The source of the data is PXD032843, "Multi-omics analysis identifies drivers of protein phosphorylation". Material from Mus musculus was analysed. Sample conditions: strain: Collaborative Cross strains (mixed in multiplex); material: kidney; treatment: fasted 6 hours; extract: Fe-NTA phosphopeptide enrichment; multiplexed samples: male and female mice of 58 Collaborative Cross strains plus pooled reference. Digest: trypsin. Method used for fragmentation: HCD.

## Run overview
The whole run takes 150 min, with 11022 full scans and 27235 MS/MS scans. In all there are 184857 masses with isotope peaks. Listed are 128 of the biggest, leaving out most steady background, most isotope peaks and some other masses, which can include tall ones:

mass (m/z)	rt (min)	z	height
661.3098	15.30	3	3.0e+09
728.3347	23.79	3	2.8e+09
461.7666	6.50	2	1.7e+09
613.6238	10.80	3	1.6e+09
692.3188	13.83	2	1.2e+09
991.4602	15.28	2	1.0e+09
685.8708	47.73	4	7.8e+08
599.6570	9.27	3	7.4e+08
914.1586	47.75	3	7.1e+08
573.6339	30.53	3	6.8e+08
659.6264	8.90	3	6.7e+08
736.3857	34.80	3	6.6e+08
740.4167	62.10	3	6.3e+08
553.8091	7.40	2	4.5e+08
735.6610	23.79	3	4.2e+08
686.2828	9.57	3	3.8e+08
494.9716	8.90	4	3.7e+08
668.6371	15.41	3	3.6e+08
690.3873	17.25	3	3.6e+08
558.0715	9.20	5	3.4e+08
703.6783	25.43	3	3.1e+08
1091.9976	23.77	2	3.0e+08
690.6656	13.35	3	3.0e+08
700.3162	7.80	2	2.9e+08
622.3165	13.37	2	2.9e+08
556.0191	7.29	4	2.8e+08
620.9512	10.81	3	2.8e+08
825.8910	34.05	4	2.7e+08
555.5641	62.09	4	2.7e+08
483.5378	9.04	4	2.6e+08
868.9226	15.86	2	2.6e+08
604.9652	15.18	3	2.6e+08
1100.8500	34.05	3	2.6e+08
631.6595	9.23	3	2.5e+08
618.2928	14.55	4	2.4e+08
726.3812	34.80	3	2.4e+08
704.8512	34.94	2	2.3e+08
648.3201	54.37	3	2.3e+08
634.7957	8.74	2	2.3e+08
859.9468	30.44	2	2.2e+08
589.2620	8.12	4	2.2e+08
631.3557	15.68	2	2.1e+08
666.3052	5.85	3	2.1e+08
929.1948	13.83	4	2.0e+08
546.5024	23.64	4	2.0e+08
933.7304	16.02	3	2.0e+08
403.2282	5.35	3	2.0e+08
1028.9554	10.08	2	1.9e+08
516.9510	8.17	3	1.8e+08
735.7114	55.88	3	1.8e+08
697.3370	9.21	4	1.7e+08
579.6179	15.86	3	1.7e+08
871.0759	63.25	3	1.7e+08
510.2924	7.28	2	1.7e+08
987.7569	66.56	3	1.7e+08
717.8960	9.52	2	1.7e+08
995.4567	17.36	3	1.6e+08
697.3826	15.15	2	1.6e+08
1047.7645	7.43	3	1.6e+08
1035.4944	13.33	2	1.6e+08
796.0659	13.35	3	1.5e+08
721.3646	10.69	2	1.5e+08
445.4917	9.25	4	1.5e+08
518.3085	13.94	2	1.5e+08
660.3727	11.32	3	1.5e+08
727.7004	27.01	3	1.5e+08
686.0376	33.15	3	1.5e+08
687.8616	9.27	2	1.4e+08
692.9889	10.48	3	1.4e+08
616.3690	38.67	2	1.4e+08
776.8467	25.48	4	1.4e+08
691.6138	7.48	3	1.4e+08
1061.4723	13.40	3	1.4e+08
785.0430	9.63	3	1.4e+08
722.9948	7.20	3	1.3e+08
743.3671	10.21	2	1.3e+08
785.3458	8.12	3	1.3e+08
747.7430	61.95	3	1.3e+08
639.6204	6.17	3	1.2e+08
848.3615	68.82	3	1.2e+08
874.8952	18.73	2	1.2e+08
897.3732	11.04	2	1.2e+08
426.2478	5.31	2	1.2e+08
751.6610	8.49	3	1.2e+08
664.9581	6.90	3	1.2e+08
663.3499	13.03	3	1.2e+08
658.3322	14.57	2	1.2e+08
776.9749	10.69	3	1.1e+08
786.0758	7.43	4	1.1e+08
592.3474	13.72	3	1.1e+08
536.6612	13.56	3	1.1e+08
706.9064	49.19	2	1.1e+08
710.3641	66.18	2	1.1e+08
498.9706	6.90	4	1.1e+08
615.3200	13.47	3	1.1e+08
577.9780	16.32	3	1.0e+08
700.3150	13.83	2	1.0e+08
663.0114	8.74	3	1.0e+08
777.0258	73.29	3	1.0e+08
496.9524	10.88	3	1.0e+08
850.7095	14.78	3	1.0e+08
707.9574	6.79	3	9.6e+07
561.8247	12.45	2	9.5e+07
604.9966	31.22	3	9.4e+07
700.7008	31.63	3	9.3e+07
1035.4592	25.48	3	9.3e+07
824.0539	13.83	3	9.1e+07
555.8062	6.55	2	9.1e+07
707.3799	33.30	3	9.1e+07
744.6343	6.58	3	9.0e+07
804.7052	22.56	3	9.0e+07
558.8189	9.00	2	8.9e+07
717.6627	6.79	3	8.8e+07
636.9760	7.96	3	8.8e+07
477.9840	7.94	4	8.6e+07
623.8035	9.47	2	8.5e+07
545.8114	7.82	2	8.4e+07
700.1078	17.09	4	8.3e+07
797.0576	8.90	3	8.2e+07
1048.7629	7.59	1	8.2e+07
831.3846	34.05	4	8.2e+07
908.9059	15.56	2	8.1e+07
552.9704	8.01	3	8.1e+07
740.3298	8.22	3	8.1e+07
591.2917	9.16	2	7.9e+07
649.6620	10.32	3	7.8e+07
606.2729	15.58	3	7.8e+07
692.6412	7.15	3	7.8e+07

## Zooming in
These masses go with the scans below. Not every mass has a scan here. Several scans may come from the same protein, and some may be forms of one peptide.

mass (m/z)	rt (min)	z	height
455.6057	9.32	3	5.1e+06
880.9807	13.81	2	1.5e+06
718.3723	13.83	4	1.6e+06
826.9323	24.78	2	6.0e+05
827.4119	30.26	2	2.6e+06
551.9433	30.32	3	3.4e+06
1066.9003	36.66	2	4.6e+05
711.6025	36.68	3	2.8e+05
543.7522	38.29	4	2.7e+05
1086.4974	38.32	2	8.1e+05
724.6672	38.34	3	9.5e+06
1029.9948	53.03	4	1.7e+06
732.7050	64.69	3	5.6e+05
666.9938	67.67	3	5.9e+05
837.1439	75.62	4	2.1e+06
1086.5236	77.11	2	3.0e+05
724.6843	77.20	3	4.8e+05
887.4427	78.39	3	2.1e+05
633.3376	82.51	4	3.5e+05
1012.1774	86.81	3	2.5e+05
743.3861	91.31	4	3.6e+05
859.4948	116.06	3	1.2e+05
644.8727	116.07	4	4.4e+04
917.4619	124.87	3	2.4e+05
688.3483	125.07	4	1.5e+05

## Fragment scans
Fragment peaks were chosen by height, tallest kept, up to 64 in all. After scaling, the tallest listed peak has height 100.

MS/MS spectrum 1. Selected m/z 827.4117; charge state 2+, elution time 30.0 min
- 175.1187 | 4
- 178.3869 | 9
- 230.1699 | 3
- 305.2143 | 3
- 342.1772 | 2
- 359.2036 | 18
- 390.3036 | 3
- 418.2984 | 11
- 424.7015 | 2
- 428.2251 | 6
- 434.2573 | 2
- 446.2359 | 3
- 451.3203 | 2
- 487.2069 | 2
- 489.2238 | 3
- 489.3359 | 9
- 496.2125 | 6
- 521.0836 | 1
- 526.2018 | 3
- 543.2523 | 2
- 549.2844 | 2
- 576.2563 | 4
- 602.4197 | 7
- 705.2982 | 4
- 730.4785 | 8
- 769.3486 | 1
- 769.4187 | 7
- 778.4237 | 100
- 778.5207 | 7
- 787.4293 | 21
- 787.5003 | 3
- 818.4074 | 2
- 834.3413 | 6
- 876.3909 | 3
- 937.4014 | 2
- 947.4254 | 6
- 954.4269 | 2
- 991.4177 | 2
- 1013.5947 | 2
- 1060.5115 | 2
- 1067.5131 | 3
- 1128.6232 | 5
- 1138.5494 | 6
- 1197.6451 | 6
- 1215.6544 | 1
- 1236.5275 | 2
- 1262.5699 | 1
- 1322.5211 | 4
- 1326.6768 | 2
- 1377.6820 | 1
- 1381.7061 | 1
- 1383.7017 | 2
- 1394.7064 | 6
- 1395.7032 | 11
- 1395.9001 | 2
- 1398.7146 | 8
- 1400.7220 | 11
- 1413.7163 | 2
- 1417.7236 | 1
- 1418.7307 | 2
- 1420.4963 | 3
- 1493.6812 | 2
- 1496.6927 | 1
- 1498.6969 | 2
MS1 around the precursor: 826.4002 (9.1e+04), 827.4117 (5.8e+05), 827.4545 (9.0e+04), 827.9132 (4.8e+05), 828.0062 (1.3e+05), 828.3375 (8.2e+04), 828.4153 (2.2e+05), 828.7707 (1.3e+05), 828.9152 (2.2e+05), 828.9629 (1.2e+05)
Putative peptide: [TMTpro]-LAIQGPEDS[Phospho]PSR 0.99
Peak assignments: 175.1187 is y1; 305.2143 is whole tag; 342.1772 is y3-NH3; 359.2036 is y3; 390.3036 is a1; 418.2984 is b1; 428.2251 is y4-H3PO4; 489.3359 is b2; 526.2018 is y4; 543.2523 is y5-H3PO4; 602.4197 is b3; 730.4785 is b4; 769.3486 is y7-H3PO4; 778.4237 is precursor-H3PO4 2+; 787.5003 is b5; 818.4074 is precursor-H2O 2+; 954.4269 is y9-H3PO4; 1013.5947 is b7; 1067.5131 is y10-H3PO4; 1128.6232 is b8; 1138.5494 is y11-H3PO4; 1197.6451 is b9-H3PO4; 1236.5275 is y11

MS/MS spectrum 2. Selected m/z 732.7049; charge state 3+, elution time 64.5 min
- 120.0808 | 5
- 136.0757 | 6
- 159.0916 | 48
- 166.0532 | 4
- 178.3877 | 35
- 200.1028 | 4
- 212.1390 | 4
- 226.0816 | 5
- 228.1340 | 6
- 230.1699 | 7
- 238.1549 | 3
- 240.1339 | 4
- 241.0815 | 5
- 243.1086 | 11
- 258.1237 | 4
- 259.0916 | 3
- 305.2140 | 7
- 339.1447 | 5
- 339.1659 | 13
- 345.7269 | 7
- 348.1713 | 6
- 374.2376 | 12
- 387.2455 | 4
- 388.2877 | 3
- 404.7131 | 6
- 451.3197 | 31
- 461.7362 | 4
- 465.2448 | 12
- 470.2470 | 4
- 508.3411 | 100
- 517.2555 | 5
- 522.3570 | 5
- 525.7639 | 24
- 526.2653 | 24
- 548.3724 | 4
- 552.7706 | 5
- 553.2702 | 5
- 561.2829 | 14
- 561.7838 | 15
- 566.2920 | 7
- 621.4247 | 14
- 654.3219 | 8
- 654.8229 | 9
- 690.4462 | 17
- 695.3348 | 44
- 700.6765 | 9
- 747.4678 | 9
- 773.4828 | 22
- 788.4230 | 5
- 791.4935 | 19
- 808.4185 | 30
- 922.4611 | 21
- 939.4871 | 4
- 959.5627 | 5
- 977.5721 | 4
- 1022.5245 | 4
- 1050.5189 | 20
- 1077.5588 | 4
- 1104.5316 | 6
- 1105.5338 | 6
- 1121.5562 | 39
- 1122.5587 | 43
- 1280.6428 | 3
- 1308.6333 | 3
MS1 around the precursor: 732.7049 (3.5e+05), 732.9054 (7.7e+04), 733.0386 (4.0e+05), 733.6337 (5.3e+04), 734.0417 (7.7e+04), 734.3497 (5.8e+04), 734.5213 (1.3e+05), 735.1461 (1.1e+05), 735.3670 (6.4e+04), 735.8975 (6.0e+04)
Putative peptide: [TMTpro]-C[Carbamidomethyl]TELNQAWTS[Phospho]LGK[TMTpro] 0.99
Peak assignments: 159.0916 is immonium W; 200.1028 is int(QA); 228.1340 is int(LN); 243.1086 is int(NQ); 258.1237 is int(AW); 305.2140 is whole tag; 345.7269 is y4-H3PO4 2+; 451.3197 is y1; 465.2448 is b1; 508.3411 is y2; 566.2920 is b2; 621.4247 is y3; 690.4462 is y4-H3PO4; 695.3348 is b3; 788.4230 is y4; 791.4935 is y5-H3PO4; 808.4185 is b4; 922.4611 is b5; 977.5721 is y6-H3PO4; 1022.5245 is a6; 1050.5189 is b6; 1104.5316 is b7-NH3; 1105.5338 is b7-NH3 isotope; 1121.5562 is b7; 1122.5587 is b7 isotope

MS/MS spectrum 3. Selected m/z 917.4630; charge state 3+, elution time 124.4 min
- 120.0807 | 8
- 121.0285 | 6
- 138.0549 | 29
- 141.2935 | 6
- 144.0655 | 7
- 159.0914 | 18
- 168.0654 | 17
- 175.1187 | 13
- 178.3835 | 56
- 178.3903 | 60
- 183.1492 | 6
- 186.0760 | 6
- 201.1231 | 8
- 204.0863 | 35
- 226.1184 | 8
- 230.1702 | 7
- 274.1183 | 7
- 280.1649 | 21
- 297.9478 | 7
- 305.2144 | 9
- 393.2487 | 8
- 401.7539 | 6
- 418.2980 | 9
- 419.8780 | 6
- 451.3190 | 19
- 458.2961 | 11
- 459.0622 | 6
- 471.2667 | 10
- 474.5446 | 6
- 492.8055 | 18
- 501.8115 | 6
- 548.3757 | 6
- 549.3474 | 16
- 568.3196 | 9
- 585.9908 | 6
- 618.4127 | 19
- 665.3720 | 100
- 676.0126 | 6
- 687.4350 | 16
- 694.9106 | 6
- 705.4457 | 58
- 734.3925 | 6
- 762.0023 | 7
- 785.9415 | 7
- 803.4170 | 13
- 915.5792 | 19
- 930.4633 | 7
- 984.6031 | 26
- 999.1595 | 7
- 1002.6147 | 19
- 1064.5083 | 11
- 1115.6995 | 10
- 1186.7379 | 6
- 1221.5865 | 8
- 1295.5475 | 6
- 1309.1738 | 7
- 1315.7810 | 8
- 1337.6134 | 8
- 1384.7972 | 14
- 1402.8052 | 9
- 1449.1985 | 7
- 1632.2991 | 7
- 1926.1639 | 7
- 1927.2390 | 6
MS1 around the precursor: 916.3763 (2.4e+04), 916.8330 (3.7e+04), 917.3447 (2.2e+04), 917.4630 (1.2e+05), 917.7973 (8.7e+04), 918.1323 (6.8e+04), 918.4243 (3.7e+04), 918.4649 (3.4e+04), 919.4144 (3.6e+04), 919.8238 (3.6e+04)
Putative peptide: [TMTpro]-LSLSPISLAESWENSS[Phospho]PPPQAR 0.90; else [TMTpro]-LSLSPISLAESWENS[Phospho]SPPPQAR 0.05
Peak assignments under the best match: 159.0914 is immonium W; 175.1187 is y1; 201.1231 is int(SL); 226.1184 is int(PQ); 274.1183 is int(SW); 305.2144 is whole tag; 418.2980 is b1; 471.2667 is y4; 568.3196 is y5; 618.4127 is b3; 665.3720 is y6; 687.4350 is b4-H2O; 705.4457 is b4; 734.3925 is y7-H3PO4; 915.5792 is b6; 984.6031 is b7-H2O; 1002.6147 is b7; 1064.5083 is y10-H3PO4; 1115.6995 is b8; 1186.7379 is b9; 1315.7810 is b10; 1337.6134 is y12-H3PO4; 1384.7972 is b11-H2O; 1402.8052 is b11

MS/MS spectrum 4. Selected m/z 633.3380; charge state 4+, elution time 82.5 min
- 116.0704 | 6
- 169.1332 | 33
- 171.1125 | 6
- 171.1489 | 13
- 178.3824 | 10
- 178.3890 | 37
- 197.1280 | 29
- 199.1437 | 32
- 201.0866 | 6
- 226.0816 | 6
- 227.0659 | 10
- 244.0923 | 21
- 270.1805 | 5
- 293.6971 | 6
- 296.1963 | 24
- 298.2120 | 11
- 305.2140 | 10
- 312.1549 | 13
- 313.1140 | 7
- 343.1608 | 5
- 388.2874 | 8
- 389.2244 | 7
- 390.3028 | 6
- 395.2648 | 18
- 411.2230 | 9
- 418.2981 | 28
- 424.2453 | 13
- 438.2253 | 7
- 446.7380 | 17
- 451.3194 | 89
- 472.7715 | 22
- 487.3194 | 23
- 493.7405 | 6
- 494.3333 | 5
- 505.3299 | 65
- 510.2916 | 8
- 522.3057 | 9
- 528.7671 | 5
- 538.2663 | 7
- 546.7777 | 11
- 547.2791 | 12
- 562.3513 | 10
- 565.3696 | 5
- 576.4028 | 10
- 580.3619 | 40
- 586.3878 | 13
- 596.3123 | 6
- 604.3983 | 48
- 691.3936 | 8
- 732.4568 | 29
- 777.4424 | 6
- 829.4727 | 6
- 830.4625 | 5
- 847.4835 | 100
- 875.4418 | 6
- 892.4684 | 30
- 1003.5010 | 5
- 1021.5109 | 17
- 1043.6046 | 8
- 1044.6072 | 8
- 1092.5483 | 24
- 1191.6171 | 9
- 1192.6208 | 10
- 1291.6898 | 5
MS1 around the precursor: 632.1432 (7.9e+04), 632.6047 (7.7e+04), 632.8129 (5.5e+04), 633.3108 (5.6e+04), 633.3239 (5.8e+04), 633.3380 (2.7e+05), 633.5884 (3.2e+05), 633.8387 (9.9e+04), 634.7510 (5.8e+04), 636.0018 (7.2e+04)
Putative peptide: [TMTpro]-LSVQDPVVVVAEDS[Phospho]QEK[TMTpro] 0.99
Peak assignments: 169.1332 is int(PV-CO); 171.1125 is int(VA); 171.1489 is int(VV-CO); 197.1280 is int(PV); 199.1437 is int(VV); 201.0866 is int(AE); 244.0923 is int(QD); 270.1805 is int(VVA); 296.1963 is int(PVV); 298.2120 is int(VVV); 305.2140 is whole tag; 312.1549 is int(DPV); 343.1608 is int(VQD); 389.2244 is y4-H3PO4 2+; 390.3028 is a1; 395.2648 is int(PVVV); 411.2230 is int(DPVV); 418.2981 is b1; 446.7380 is y5-H3PO4 2+; 451.3194 is y1; 487.3194 is b2-H2O; 494.3333 is int(PVVVV); 505.3299 is b2; 546.7777 is y7-H3PO4 2+; 547.2791 is y7-H3PO4 2+ isotope; 562.3513 is y2-H2O; 565.3696 is int(PVVVVA); 576.4028 is a3; 580.3619 is y2; 586.3878 is b3-H2O; 596.3123 is y8-H3PO4 2+; 604.3983 is b3; 691.3936 is y3-NH3; 732.4568 is b4; 777.4424 is y4-H3PO4; 829.4727 is b5-H2O; 830.4625 is b5-NH3; 847.4835 is b5; 892.4684 is y5-H3PO4; 1021.5109 is y6-H3PO4; 1043.6046 is b7; 1044.6072 is b7 isotope; 1092.5483 is y7-H3PO4; 1191.6171 is y8-H3PO4; 1192.6208 is y8-H3PO4 isotope

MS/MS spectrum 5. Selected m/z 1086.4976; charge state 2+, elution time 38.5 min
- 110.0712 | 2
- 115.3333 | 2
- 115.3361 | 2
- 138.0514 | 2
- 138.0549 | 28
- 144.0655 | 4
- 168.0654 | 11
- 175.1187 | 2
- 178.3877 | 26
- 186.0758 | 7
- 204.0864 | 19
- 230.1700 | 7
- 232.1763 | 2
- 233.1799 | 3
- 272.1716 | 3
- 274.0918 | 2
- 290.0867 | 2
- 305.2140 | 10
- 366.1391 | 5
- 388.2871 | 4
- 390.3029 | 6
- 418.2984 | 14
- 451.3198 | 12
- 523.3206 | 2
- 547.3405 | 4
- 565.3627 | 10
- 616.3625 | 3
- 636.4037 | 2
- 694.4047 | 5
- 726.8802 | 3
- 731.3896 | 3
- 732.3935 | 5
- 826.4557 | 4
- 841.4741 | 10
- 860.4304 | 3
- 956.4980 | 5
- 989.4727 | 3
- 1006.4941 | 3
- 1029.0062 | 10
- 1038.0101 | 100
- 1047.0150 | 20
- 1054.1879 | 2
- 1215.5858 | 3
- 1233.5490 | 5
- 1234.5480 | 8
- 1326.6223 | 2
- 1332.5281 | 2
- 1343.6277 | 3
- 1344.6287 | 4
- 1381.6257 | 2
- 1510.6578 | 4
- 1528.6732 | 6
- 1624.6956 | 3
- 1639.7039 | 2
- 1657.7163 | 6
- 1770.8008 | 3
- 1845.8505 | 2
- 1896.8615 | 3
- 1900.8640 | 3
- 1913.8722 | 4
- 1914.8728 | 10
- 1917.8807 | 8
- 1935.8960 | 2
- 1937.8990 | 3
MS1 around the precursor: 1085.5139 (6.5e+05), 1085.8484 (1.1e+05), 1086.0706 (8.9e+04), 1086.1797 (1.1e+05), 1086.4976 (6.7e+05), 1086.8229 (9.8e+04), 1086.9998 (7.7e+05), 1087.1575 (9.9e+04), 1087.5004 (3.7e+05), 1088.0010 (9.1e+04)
Putative peptide: [TMTpro]-IES[Phospho]DEEEDFENK[TMTpro] 0.99
Peak assignments: 305.2140 is whole tag; 390.3029 is a1; 418.2984 is b1; 451.3198 is y1; 547.3405 is b2; 565.3627 is y2; 616.3625 is b3-H3PO4; 694.4047 is y3; 731.3896 is b4-H3PO4; 841.4741 is y4; 860.4304 is b5-H3PO4; 956.4980 is y5; 989.4727 is b6-H3PO4; 1233.5490 is b8-H3PO4; 1343.6277 is y8; 1344.6287 is y8 isotope

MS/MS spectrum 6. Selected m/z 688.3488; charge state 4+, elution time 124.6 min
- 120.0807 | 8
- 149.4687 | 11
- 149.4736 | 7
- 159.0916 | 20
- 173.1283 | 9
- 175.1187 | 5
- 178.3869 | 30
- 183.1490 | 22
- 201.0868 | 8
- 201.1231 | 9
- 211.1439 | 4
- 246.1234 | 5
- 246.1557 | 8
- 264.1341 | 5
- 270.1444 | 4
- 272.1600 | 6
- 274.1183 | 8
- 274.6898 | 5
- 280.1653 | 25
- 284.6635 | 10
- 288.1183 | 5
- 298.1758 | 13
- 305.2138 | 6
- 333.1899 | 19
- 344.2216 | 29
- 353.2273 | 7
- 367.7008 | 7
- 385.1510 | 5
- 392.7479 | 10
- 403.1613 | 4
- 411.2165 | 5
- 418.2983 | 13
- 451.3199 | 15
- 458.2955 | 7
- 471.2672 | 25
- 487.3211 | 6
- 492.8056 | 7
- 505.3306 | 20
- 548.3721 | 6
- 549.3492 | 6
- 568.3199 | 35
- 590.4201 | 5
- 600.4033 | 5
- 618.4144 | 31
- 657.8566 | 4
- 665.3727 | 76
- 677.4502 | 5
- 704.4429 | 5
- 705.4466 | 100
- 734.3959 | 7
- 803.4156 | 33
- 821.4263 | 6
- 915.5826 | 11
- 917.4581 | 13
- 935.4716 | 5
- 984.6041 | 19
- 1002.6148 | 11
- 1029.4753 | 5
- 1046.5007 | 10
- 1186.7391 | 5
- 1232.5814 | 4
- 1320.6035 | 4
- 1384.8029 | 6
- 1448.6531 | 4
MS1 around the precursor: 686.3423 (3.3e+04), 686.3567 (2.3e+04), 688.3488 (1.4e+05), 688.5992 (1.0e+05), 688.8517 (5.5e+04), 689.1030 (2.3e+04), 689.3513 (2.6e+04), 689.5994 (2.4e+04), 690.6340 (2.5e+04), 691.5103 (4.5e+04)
Same neutral mass as scan 3, in a different charge state and at about the same time. Recurring here: scan 3's b4, b6, b7, b9, y1, y4, y5 and y6.
Putative peptide: [TMTpro]-LSLSPISLAESWENSS[Phospho]PPPQAR 0.98
Peak assignments: 159.0916 is immonium W; 173.1283 is int(SL-CO); 175.1187 is y1; 183.1490 is int(PI-CO); 201.0868 is int(AE); 201.1231 is int(SL); 211.1439 is int(PI); 246.1234 is int(SW-CO); 246.1557 is y2; 272.1600 is int(SLA); 274.1183 is int(SW); 280.1653 is int(LSP-H2O); 284.6635 is y5 2+; 288.1183 is int(AES); 298.1758 is int(LSP); 305.2138 is whole tag; 333.1899 is y6 2+; 367.7008 is y7-H3PO4 2+; 385.1510 is int(ESW-H2O); 403.1613 is int(ESW); 411.2165 is y8-H3PO4 2+; 418.2983 is b1; 471.2672 is y4; 487.3211 is b2-H2O; 505.3306 is b2; 568.3199 is y5; 590.4201 is a3; 600.4033 is b3-H2O; 618.4144 is b3; 665.3727 is y6; 677.4502 is a4; 705.4466 is b4; 734.3959 is y7-H3PO4; 821.4263 is y8-H3PO4; 915.5826 is b6; 917.4581 is precursor 3+; 935.4716 is y9-H3PO4; 984.6041 is b7-H2O; 1002.6148 is b7; 1186.7391 is b9; 1384.8029 is b11-H2O

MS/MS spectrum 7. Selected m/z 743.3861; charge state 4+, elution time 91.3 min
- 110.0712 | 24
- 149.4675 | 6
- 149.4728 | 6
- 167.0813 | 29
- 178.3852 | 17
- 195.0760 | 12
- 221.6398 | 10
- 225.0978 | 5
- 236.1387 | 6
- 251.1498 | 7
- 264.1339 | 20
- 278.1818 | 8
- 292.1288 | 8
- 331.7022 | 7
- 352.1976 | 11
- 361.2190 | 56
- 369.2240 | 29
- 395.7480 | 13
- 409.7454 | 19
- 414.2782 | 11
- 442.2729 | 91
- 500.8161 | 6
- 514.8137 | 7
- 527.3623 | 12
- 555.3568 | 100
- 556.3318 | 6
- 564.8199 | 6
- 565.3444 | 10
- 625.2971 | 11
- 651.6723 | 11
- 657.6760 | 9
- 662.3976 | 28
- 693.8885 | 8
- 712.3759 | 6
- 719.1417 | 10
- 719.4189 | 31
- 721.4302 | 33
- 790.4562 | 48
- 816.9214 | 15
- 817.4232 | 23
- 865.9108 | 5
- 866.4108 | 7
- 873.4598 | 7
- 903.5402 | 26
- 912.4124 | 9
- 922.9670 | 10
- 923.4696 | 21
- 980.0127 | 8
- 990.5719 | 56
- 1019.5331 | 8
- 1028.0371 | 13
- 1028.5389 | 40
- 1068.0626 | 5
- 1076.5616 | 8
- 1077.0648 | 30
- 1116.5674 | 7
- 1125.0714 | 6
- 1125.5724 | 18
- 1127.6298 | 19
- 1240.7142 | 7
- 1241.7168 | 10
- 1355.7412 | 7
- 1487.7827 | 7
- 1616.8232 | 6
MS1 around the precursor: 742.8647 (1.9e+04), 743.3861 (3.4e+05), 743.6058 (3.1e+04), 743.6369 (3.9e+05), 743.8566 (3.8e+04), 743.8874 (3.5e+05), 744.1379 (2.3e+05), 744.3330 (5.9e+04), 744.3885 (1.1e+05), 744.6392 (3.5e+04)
Putative peptide: [TMTpro]-HLPS[Phospho]PPLTQEMDLHSIAGPPVPPR 0.99
Peak assignments: 110.0712 is immonium H; 221.6398 is b1 2+; 225.0978 is int(HS); 251.1498 is int(LH); 278.1818 is b2 2+; 331.7022 is y6 2+; 352.1976 is y3-NH3; 361.2190 is b4-H3PO4 2+; 369.2240 is y3; 409.7454 is b5-H3PO4 2+; 414.2782 is a1; 442.2729 is b1; 514.8137 is b7-H3PO4 2+; 527.3623 is a2; 555.3568 is b2; 565.3444 is y5; 662.3976 is y6; 693.8885 is b10-H3PO4 2+; 719.4189 is y7; 721.4302 is b4-H3PO4; 790.4562 is y8; 816.9214 is b12-H3PO4 2+; 817.4232 is b12-H3PO4 2+ isotope; 865.9108 is b12 2+; 866.4108 is b12 2+ isotope; 873.4598 is b13-H3PO4 2+; 903.5402 is y9; 922.9670 is y17 2+; 923.4696 is y17 2+ isotope; 990.5719 is y10; 1019.5331 is y19-NH3 2+; 1028.0371 is y19 2+; 1076.5616 is y20 2+; 1127.6298 is y11; 1240.7142 is y12; 1241.7168 is y12 isotope

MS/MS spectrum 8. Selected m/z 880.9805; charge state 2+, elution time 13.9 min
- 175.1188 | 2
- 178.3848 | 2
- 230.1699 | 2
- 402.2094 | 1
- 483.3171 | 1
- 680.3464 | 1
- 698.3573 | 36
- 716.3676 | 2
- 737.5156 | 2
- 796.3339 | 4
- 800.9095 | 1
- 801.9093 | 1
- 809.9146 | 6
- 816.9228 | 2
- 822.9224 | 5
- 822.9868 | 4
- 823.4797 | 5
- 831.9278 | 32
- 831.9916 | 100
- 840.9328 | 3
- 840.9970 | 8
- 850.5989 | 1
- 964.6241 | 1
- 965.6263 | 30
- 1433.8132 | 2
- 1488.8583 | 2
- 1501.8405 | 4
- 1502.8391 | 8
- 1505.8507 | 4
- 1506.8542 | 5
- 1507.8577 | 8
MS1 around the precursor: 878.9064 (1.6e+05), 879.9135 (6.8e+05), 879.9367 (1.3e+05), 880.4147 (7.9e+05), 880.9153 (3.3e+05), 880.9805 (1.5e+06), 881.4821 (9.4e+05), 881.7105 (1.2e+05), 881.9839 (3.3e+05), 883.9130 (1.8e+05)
Putative peptide: [TMTpro]-K[TMTpro]LDPAQS[Phospho]ASR 0.55; else [TMTpro]-K[TMTpro]LDPAQSAS[Phospho]R 0.45
Peak assignments under the best match: 175.1188 is y1; 402.2094 is y4-H3PO4; 698.3573 is y7-H3PO4; 737.5156 is b1; 796.3339 is y7; 831.9916 is precursor-H3PO4 2+; 850.5989 is b2; 965.6263 is b3; 1488.8583 is b9-H3PO4

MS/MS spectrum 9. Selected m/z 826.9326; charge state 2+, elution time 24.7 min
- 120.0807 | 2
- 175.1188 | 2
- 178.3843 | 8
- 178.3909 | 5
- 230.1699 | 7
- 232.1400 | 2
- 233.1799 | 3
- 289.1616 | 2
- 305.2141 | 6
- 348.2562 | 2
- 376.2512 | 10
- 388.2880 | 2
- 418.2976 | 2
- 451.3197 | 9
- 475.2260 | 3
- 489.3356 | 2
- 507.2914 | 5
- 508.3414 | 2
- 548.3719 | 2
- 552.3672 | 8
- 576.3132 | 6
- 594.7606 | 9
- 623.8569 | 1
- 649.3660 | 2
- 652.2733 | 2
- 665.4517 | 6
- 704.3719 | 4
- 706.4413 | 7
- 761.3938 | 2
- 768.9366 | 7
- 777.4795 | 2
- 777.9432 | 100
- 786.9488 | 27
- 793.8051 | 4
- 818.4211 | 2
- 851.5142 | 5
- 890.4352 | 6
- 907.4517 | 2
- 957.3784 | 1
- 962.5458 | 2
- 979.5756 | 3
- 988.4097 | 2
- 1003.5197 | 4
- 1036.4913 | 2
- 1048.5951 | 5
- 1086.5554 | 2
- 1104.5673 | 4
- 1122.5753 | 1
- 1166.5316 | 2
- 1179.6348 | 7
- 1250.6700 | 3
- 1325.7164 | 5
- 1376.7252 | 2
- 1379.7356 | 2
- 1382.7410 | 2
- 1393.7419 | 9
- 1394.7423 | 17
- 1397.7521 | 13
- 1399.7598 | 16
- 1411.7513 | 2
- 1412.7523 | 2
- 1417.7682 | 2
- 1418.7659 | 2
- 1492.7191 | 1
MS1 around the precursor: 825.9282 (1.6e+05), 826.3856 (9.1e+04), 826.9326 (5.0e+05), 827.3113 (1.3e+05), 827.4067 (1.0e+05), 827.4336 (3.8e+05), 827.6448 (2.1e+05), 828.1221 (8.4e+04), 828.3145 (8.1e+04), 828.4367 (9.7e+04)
Putative peptide: [TMTpro]-AMS[Phospho]QGEITK[TMTpro] 0.99
Peak assignments: 305.2141 is whole tag; 348.2562 is a1; 376.2512 is b1; 451.3197 is y1; 507.2914 is b2; 552.3672 is y2; 576.3132 is b3-H3PO4; 665.4517 is y3; 704.3719 is b4-H3PO4; 761.3938 is b5-H3PO4; 777.9432 is precursor-H3PO4 2+; 818.4211 is precursor-NH3 2+; 851.5142 is y5; 890.4352 is b6-H3PO4; 962.5458 is y6-NH3; 979.5756 is y6; 988.4097 is b6; 1003.5197 is b7-H3PO4; 1048.5951 is y7-H3PO4; 1104.5673 is b8-H3PO4; 1179.6348 is y8-H3PO4

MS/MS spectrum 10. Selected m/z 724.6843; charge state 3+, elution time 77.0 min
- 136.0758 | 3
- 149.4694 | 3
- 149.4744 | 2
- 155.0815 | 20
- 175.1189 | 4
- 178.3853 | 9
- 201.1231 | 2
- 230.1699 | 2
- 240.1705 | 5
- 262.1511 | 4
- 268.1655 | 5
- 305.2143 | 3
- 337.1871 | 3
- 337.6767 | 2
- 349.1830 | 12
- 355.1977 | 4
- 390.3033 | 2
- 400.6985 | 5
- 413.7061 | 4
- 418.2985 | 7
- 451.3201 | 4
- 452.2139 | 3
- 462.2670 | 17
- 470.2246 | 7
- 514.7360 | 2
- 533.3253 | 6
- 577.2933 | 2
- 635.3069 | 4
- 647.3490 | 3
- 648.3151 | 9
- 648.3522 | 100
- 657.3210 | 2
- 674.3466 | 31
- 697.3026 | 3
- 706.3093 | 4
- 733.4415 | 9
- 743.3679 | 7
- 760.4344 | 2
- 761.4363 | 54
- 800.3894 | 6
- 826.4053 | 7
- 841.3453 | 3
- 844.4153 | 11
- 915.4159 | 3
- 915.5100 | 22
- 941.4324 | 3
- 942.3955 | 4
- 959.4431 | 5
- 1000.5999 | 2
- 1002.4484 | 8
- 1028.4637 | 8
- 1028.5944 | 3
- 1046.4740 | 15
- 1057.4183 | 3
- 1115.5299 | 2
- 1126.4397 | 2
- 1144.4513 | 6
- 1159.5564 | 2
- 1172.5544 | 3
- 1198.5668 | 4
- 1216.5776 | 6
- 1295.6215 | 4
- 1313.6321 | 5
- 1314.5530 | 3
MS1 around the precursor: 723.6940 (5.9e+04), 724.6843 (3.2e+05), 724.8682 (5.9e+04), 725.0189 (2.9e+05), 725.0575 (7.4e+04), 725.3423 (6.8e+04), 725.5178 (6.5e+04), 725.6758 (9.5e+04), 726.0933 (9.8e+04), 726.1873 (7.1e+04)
Putative peptide: [TMTpro]-IDDIPGLSDTS[Phospho]PDLSSR 0.99
Peak assignments: 155.0815 is int(PG); 175.1189 is y1; 201.1231 is int(LS); 262.1511 is y2; 268.1655 is int(IPG); 305.2143 is whole tag; 337.6767 is y6 2+; 349.1830 is y3; 355.1977 is int(PGLS); 390.3033 is a1; 418.2985 is b1; 462.2670 is y4; 470.2246 is int(PGLSD); 533.3253 is b2; 577.2933 is y5; 648.3522 is b3; 657.3210 is y6-NH3; 674.3466 is y6; 697.3026 is y13-H2O 2+; 706.3093 is y13 2+; 733.4415 is a4; 743.3679 is y7-H3PO4; 761.4363 is b4; 841.3453 is y7; 844.4153 is y8-H3PO4; 915.5100 is b6; 942.3955 is y8; 959.4431 is y9-H3PO4; 1000.5999 is a7; 1028.5944 is b7; 1046.4740 is y10-H3PO4; 1057.4183 is y9; 1126.4397 is y10-H2O; 1144.4513 is y10; 1159.5564 is y11-H3PO4; 1216.5776 is y12-H3PO4; 1313.6321 is y13-H3PO4; 1314.5530 is y12

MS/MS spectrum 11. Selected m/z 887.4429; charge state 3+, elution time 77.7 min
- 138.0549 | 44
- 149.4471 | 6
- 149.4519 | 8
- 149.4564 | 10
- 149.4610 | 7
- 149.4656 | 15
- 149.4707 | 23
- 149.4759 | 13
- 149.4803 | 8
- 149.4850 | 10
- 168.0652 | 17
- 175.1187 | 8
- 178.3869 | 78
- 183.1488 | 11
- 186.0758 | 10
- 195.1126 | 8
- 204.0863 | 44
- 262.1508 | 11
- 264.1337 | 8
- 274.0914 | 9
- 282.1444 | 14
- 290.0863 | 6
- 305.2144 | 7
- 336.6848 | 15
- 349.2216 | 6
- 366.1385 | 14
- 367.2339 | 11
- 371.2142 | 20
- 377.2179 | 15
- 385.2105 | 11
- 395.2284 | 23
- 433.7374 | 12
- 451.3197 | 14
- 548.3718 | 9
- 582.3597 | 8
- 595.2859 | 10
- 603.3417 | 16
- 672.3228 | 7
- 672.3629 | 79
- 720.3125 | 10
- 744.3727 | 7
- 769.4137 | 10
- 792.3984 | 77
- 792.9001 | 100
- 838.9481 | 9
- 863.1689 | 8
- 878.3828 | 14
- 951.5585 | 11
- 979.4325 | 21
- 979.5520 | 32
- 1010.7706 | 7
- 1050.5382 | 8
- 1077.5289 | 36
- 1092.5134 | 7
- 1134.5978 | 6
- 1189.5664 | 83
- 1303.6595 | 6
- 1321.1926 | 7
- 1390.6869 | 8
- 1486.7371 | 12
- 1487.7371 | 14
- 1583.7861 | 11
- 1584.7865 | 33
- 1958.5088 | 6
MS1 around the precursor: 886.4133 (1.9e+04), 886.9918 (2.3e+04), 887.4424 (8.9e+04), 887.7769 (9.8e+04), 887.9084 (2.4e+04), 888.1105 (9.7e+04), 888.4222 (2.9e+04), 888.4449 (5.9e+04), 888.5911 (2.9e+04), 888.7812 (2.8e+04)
Putative peptide: [TMTpro]-PSNS[Phospho]PPLPPSLPLTGTAEEESR 0.98
Peak assignments: 175.1187 is y1; 262.1508 is y2; 264.1337 is int(PPS-H2O); 282.1444 is int(PPS); 305.2144 is whole tag; 395.2284 is int(LPPS); 595.2859 is y11 2+; 603.3417 is b3; 672.3629 is b4-H3PO4; 720.3125 is y6; 769.4137 is b5-H3PO4; 792.3984 is y15 2+; 792.9001 is y15 2+ isotope; 878.3828 is y8; 979.4325 is y9; 979.5520 is b7-H3PO4; 1077.5289 is b7; 1092.5134 is y10; 1189.5664 is y11; 1486.7371 is y14; 1487.7371 is y14 isotope; 1583.7861 is y15

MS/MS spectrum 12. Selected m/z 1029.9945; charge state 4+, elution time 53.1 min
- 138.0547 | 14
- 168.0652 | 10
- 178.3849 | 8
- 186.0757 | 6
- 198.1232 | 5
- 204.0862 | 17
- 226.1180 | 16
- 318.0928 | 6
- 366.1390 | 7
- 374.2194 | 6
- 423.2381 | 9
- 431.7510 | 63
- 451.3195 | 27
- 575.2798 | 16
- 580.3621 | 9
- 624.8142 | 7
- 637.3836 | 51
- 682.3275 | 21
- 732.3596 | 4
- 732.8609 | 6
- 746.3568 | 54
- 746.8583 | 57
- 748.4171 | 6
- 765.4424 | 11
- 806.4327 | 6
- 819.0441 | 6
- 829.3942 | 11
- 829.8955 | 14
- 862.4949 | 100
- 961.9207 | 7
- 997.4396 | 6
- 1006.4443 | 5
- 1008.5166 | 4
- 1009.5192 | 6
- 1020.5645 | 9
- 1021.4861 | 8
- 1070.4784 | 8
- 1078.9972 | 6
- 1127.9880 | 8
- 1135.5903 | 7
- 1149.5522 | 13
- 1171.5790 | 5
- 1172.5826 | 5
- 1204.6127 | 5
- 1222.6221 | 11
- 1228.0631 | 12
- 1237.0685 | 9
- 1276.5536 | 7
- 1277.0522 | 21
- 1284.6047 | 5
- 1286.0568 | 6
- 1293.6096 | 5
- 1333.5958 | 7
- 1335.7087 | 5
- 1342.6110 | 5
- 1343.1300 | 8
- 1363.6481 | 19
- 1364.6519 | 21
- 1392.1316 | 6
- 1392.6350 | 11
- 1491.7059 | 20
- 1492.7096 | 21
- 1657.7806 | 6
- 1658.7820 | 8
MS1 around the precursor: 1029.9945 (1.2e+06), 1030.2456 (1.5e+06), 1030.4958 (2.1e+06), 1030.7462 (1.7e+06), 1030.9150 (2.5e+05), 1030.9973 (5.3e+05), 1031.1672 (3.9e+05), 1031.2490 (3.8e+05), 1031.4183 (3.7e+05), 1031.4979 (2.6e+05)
Putative peptide: [TMTpro]-REESPMDVDQPS[Phospho]PSAQDTQSIVISDGTPQGEK[TMTpro] 0.80; else another sequence or form 0.20
Peak assignments: 198.1232 is int(QP-CO); 226.1180 is int(QP); 374.2194 is y4-H2O 2+; 423.2381 is y5-NH3 2+; 431.7510 is y5 2+; 451.3195 is y1; 575.2798 is b7 2+; 580.3621 is y2; 624.8142 is b8 2+; 637.3836 is y3; 682.3275 is b9 2+; 746.3568 is b10 2+; 746.8583 is b10 2+ isotope; 748.4171 is y4-NH3; 765.4424 is y4; 806.4327 is b4; 829.3942 is b12-H3PO4 2+; 829.8955 is b12-H3PO4 2+ isotope; 862.4949 is y5; 1020.5645 is y7; 1135.5903 is y8; 1149.5522 is b7; 1204.6127 is y9-H2O; 1222.6221 is y9; 1276.5536 is b20-H2O 2+; 1277.0522 is b20-NH3 2+; 1335.7087 is y10; 1363.6481 is b9; 1364.6519 is b9 isotope; 1491.7059 is b10; 1492.7096 is b10 isotope; 1657.7806 is b12-H3PO4; 1658.7820 is b12-H3PO4 isotope

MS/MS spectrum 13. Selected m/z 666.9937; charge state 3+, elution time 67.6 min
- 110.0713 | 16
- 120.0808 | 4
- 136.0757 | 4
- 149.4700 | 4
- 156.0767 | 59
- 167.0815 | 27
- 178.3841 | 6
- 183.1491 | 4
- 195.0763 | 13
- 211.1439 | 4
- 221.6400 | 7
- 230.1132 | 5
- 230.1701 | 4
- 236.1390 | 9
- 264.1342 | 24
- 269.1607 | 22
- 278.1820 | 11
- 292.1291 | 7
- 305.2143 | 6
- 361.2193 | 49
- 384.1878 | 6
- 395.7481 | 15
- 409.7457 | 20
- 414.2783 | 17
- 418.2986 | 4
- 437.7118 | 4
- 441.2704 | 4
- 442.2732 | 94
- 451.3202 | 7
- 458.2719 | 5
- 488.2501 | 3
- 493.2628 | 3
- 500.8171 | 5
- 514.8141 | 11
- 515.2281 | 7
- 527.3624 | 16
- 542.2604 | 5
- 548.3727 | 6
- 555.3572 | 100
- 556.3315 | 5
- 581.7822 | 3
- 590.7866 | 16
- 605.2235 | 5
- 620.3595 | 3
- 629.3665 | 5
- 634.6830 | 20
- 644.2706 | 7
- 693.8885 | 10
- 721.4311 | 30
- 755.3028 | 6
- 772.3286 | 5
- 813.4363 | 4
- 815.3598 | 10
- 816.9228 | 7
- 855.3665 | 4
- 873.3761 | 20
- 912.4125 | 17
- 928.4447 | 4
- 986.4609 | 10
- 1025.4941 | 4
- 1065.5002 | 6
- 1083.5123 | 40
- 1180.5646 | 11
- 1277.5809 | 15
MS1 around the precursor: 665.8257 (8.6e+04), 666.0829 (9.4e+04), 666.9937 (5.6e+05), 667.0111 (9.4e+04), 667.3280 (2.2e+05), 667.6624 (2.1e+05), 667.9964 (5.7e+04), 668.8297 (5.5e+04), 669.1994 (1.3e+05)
Against scan 7, the neutral mass is about 971.56 Da lighter. Shared peaks include that scan's b1, b1 2+, b2 and b2 2+. Moved by the same mass, divided by the ion's charge: scan 7's y11 to 156.0767 (y1 here), y12 to 269.1607 (y2 here), y19 2+ to 542.2604 (y9 2+ here), y20 2+ to 590.7866 (y10 2+ here).
Putative peptide: [TMTpro]-HLPS[Phospho]PPLTQEMDLH 0.99
Peak assignments: 110.0713 is immonium H; 156.0767 is y1; 183.1491 is int(LP-CO); 211.1439 is int(LP); 221.6400 is b1 2+; 230.1132 is int(TQ); 269.1607 is y2; 278.1820 is b2 2+; 305.2143 is whole tag; 361.2193 is b4-H3PO4 2+; 384.1878 is y3; 409.7457 is b5-H3PO4 2+; 414.2783 is a1; 442.2732 is b1; 458.2719 is b6-H3PO4 2+; 514.8141 is b7-H3PO4 2+; 515.2281 is y4; 527.3624 is a2; 542.2604 is y9 2+; 555.3572 is b2; 581.7822 is y10-H2O 2+; 590.7866 is y10 2+; 629.3665 is b9-H3PO4 2+; 644.2706 is y5; 693.8885 is b10-H3PO4 2+; 721.4311 is b4-H3PO4; 755.3028 is y6-NH3; 772.3286 is y6; 816.9228 is b12-H3PO4 2+; 855.3665 is y7-H2O; 873.3761 is y7; 986.4609 is y8; 1065.5002 is y9-H2O; 1083.5123 is y9; 1180.5646 is y10

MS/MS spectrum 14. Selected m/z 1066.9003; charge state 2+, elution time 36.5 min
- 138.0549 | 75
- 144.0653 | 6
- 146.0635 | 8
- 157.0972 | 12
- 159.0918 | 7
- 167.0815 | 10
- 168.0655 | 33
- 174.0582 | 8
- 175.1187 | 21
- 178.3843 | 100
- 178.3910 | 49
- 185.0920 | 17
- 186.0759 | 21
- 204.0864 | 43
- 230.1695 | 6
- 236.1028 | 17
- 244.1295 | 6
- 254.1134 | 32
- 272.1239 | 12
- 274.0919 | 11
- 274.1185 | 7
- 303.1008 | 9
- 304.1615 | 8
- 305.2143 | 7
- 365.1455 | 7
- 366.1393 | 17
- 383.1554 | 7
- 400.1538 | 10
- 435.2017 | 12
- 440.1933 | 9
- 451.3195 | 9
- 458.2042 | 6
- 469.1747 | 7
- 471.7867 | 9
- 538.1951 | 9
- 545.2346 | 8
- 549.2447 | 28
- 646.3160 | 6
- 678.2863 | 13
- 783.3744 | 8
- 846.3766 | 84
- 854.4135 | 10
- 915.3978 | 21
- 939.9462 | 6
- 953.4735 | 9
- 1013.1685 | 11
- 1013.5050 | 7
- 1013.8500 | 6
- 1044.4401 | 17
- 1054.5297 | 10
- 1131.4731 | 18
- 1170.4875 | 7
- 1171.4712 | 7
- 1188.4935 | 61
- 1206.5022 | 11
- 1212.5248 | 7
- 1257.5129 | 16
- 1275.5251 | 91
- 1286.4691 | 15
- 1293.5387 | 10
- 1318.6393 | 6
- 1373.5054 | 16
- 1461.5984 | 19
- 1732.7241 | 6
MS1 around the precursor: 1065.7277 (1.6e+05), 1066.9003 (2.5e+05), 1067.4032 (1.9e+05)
Putative peptide: [Acetyl]-MEPSSWSGSES[Phospho]PAENMER 0.99
Peak assignments: 146.0635 is a1; 157.0972 is int(PS-CO); 159.0918 is immonium W; 167.0815 is int(PS-H2O); 174.0582 is b1; 175.1187 is y1; 185.0920 is int(PS); 254.1134 is int(PSS-H2O); 272.1239 is int(PSS); 274.1185 is int(SW); 303.1008 is b2; 304.1615 is y2; 400.1538 is b3; 435.2017 is y3; 458.2042 is int(PSSW); 469.1747 is b4-H2O; 545.2346 is int(PSSWS); 549.2447 is y4; 678.2863 is y5; 846.3766 is y7; 915.3978 is y8-H3PO4; 1044.4401 is y9-H3PO4; 1131.4731 is y10-H3PO4; 1188.4935 is y11-H3PO4; 1275.5251 is y12-H3PO4; 1286.4691 is y11; 1373.5054 is y12; 1461.5984 is y13-H3PO4; 1732.7241 is y16-H3PO4

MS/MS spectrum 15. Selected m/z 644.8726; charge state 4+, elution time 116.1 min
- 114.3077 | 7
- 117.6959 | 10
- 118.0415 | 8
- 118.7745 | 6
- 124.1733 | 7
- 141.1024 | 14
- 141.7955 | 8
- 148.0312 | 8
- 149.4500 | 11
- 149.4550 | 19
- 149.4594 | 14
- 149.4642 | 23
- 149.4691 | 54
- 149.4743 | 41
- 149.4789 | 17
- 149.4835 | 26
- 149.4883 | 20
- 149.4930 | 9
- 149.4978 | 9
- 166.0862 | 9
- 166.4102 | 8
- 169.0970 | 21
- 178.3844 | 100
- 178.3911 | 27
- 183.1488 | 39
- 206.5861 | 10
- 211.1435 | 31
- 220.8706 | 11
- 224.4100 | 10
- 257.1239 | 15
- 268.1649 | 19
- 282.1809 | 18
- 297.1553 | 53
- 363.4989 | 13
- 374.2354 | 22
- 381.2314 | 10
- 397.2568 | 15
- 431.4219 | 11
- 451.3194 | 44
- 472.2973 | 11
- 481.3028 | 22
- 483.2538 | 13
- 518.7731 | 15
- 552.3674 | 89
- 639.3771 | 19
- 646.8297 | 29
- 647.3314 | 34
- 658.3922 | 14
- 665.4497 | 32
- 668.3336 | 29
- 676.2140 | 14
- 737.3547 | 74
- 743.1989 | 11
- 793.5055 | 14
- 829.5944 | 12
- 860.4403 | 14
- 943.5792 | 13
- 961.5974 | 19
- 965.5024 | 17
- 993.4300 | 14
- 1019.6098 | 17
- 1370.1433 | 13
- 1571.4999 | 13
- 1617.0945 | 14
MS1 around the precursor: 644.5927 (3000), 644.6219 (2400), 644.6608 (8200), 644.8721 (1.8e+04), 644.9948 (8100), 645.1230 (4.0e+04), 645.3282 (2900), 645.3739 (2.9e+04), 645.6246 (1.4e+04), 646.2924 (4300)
Putative peptide: [TMTpro]-S[Phospho]PVSPLAAQGIPLPAQLTK[TMTpro] 0.90
Peak assignments: 257.1239 is int(AQG); 268.1649 is int(GIP); 282.1809 is int(PLA); 297.1553 is int(PAQ); 397.2568 is y4 2+; 451.3194 is y1; 472.2973 is y6-H2O 2+; 481.3028 is y6 2+; 552.3674 is y2; 665.4497 is y3; 668.3336 is b3; 737.3547 is b4-H2O; 793.5055 is y4; 943.5792 is y6-H2O; 961.5974 is y6; 965.5024 is b6

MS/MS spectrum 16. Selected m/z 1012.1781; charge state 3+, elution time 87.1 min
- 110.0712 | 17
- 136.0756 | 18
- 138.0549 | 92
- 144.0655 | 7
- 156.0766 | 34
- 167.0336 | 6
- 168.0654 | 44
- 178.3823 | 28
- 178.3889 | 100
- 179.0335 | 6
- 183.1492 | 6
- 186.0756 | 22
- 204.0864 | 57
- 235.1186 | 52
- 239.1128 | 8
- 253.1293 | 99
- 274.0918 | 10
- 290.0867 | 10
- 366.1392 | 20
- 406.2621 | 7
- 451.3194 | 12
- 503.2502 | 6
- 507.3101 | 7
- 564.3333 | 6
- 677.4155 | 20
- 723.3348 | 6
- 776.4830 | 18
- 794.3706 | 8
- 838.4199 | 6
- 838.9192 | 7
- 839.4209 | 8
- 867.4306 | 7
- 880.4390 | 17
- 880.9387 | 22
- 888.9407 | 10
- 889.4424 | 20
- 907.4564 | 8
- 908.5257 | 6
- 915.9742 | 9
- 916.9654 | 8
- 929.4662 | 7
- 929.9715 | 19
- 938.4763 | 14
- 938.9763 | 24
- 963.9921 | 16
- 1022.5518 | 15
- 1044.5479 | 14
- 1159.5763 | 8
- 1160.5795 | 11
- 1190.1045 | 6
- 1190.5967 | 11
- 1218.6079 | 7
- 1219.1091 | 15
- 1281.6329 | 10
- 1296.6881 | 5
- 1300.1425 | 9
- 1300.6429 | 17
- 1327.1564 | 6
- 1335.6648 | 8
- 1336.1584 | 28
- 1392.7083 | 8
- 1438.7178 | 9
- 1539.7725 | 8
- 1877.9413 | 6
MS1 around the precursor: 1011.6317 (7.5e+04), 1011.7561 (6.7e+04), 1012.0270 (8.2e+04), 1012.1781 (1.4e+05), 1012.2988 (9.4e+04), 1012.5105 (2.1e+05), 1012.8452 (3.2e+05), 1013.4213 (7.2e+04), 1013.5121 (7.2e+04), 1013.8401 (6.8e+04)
Putative peptide: unknown

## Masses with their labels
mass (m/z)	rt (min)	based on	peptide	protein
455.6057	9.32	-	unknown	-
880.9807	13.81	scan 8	[TMTpro]-K[TMTpro]LDPAQS[Phospho]ASR (site uncertain)	Sptan1
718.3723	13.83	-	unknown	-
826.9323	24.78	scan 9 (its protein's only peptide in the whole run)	[TMTpro]-AMS[Phospho]QGEITK[TMTpro]	Myo9a (rests on one peptide)
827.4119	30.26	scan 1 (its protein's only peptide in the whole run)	[TMTpro]-LAIQGPEDS[Phospho]PSR	Mlf2 (rests on one peptide)
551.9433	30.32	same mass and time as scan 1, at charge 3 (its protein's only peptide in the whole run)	[TMTpro]-LAIQGPEDS[Phospho]PSR	Mlf2 (rests on one peptide)
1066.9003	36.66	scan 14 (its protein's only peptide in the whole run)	[Acetyl]-MEPSSWSGSES[Phospho]PAENMER	Tead1 (rests on one peptide)
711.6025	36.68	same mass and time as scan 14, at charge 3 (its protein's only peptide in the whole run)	[Acetyl]-MEPSSWSGSES[Phospho]PAENMER	Tead1 (rests on one peptide)
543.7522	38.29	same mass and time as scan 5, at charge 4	[TMTpro]-IES[Phospho]DEEEDFENK[TMTpro]	Rsf1
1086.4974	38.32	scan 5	[TMTpro]-IES[Phospho]DEEEDFENK[TMTpro]	Rsf1
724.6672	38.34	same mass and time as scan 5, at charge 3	[TMTpro]-IES[Phospho]DEEEDFENK[TMTpro]	Rsf1
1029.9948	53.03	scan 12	[TMTpro]-REESPMDVDQPS[Phospho]PSAQDTQSIVISDGTPQGEK[TMTpro] (uncertain)	Huwe1, if the peptide is right
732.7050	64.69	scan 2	[TMTpro]-C[Carbamidomethyl]TELNQAWTS[Phospho]LGK[TMTpro]	Sptan1
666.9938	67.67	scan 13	[TMTpro]-HLPS[Phospho]PPLTQEMDLH	Sos1
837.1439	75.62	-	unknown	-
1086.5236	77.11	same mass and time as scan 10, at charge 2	[TMTpro]-IDDIPGLSDTS[Phospho]PDLSSR	Slc12a6
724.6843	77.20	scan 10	[TMTpro]-IDDIPGLSDTS[Phospho]PDLSSR	Slc12a6
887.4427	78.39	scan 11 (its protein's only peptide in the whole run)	[TMTpro]-PSNS[Phospho]PPLPPSLPLTGTAEEESR	Eml4 (rests on one peptide)
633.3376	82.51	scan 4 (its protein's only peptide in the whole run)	[TMTpro]-LSVQDPVVVVAEDS[Phospho]QEK[TMTpro]	Slc38a10 (rests on one peptide)
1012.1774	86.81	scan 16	unknown	-
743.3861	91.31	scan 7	[TMTpro]-HLPS[Phospho]PPLTQEMDLHSIAGPPVPPR	Sos1
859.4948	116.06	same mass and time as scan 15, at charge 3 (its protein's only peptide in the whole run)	[TMTpro]-S[Phospho]PVSPLAAQGIPLPAQLTK[TMTpro]	Kctd15 (rests on one peptide)
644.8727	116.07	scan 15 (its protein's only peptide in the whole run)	[TMTpro]-S[Phospho]PVSPLAAQGIPLPAQLTK[TMTpro]	Kctd15 (rests on one peptide)
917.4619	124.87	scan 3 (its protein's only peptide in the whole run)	[TMTpro]-LSLSPISLAESWENSS[Phospho]PPPQAR (site uncertain)	Predicted gene 7694 (J3QNH8) (rests on one peptide)
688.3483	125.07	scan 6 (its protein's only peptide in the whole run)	[TMTpro]-LSLSPISLAESWENSS[Phospho]PPPQAR	Predicted gene 7694 (J3QNH8) (rests on one peptide)

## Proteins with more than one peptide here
- Scans 2 and 8: 2 peptides of Spectrin alpha chain, non-erythrocytic 1 (Sptan1, P16546). These scans cover residues 1023-1032 and 1314-1326 of its 2472 residues.
- Scans 7 and 13: 2 peptides of Son of sevenless homolog 1 (Sos1, Q62245). These scans cover residues 1258-1281 of its 1319 residues.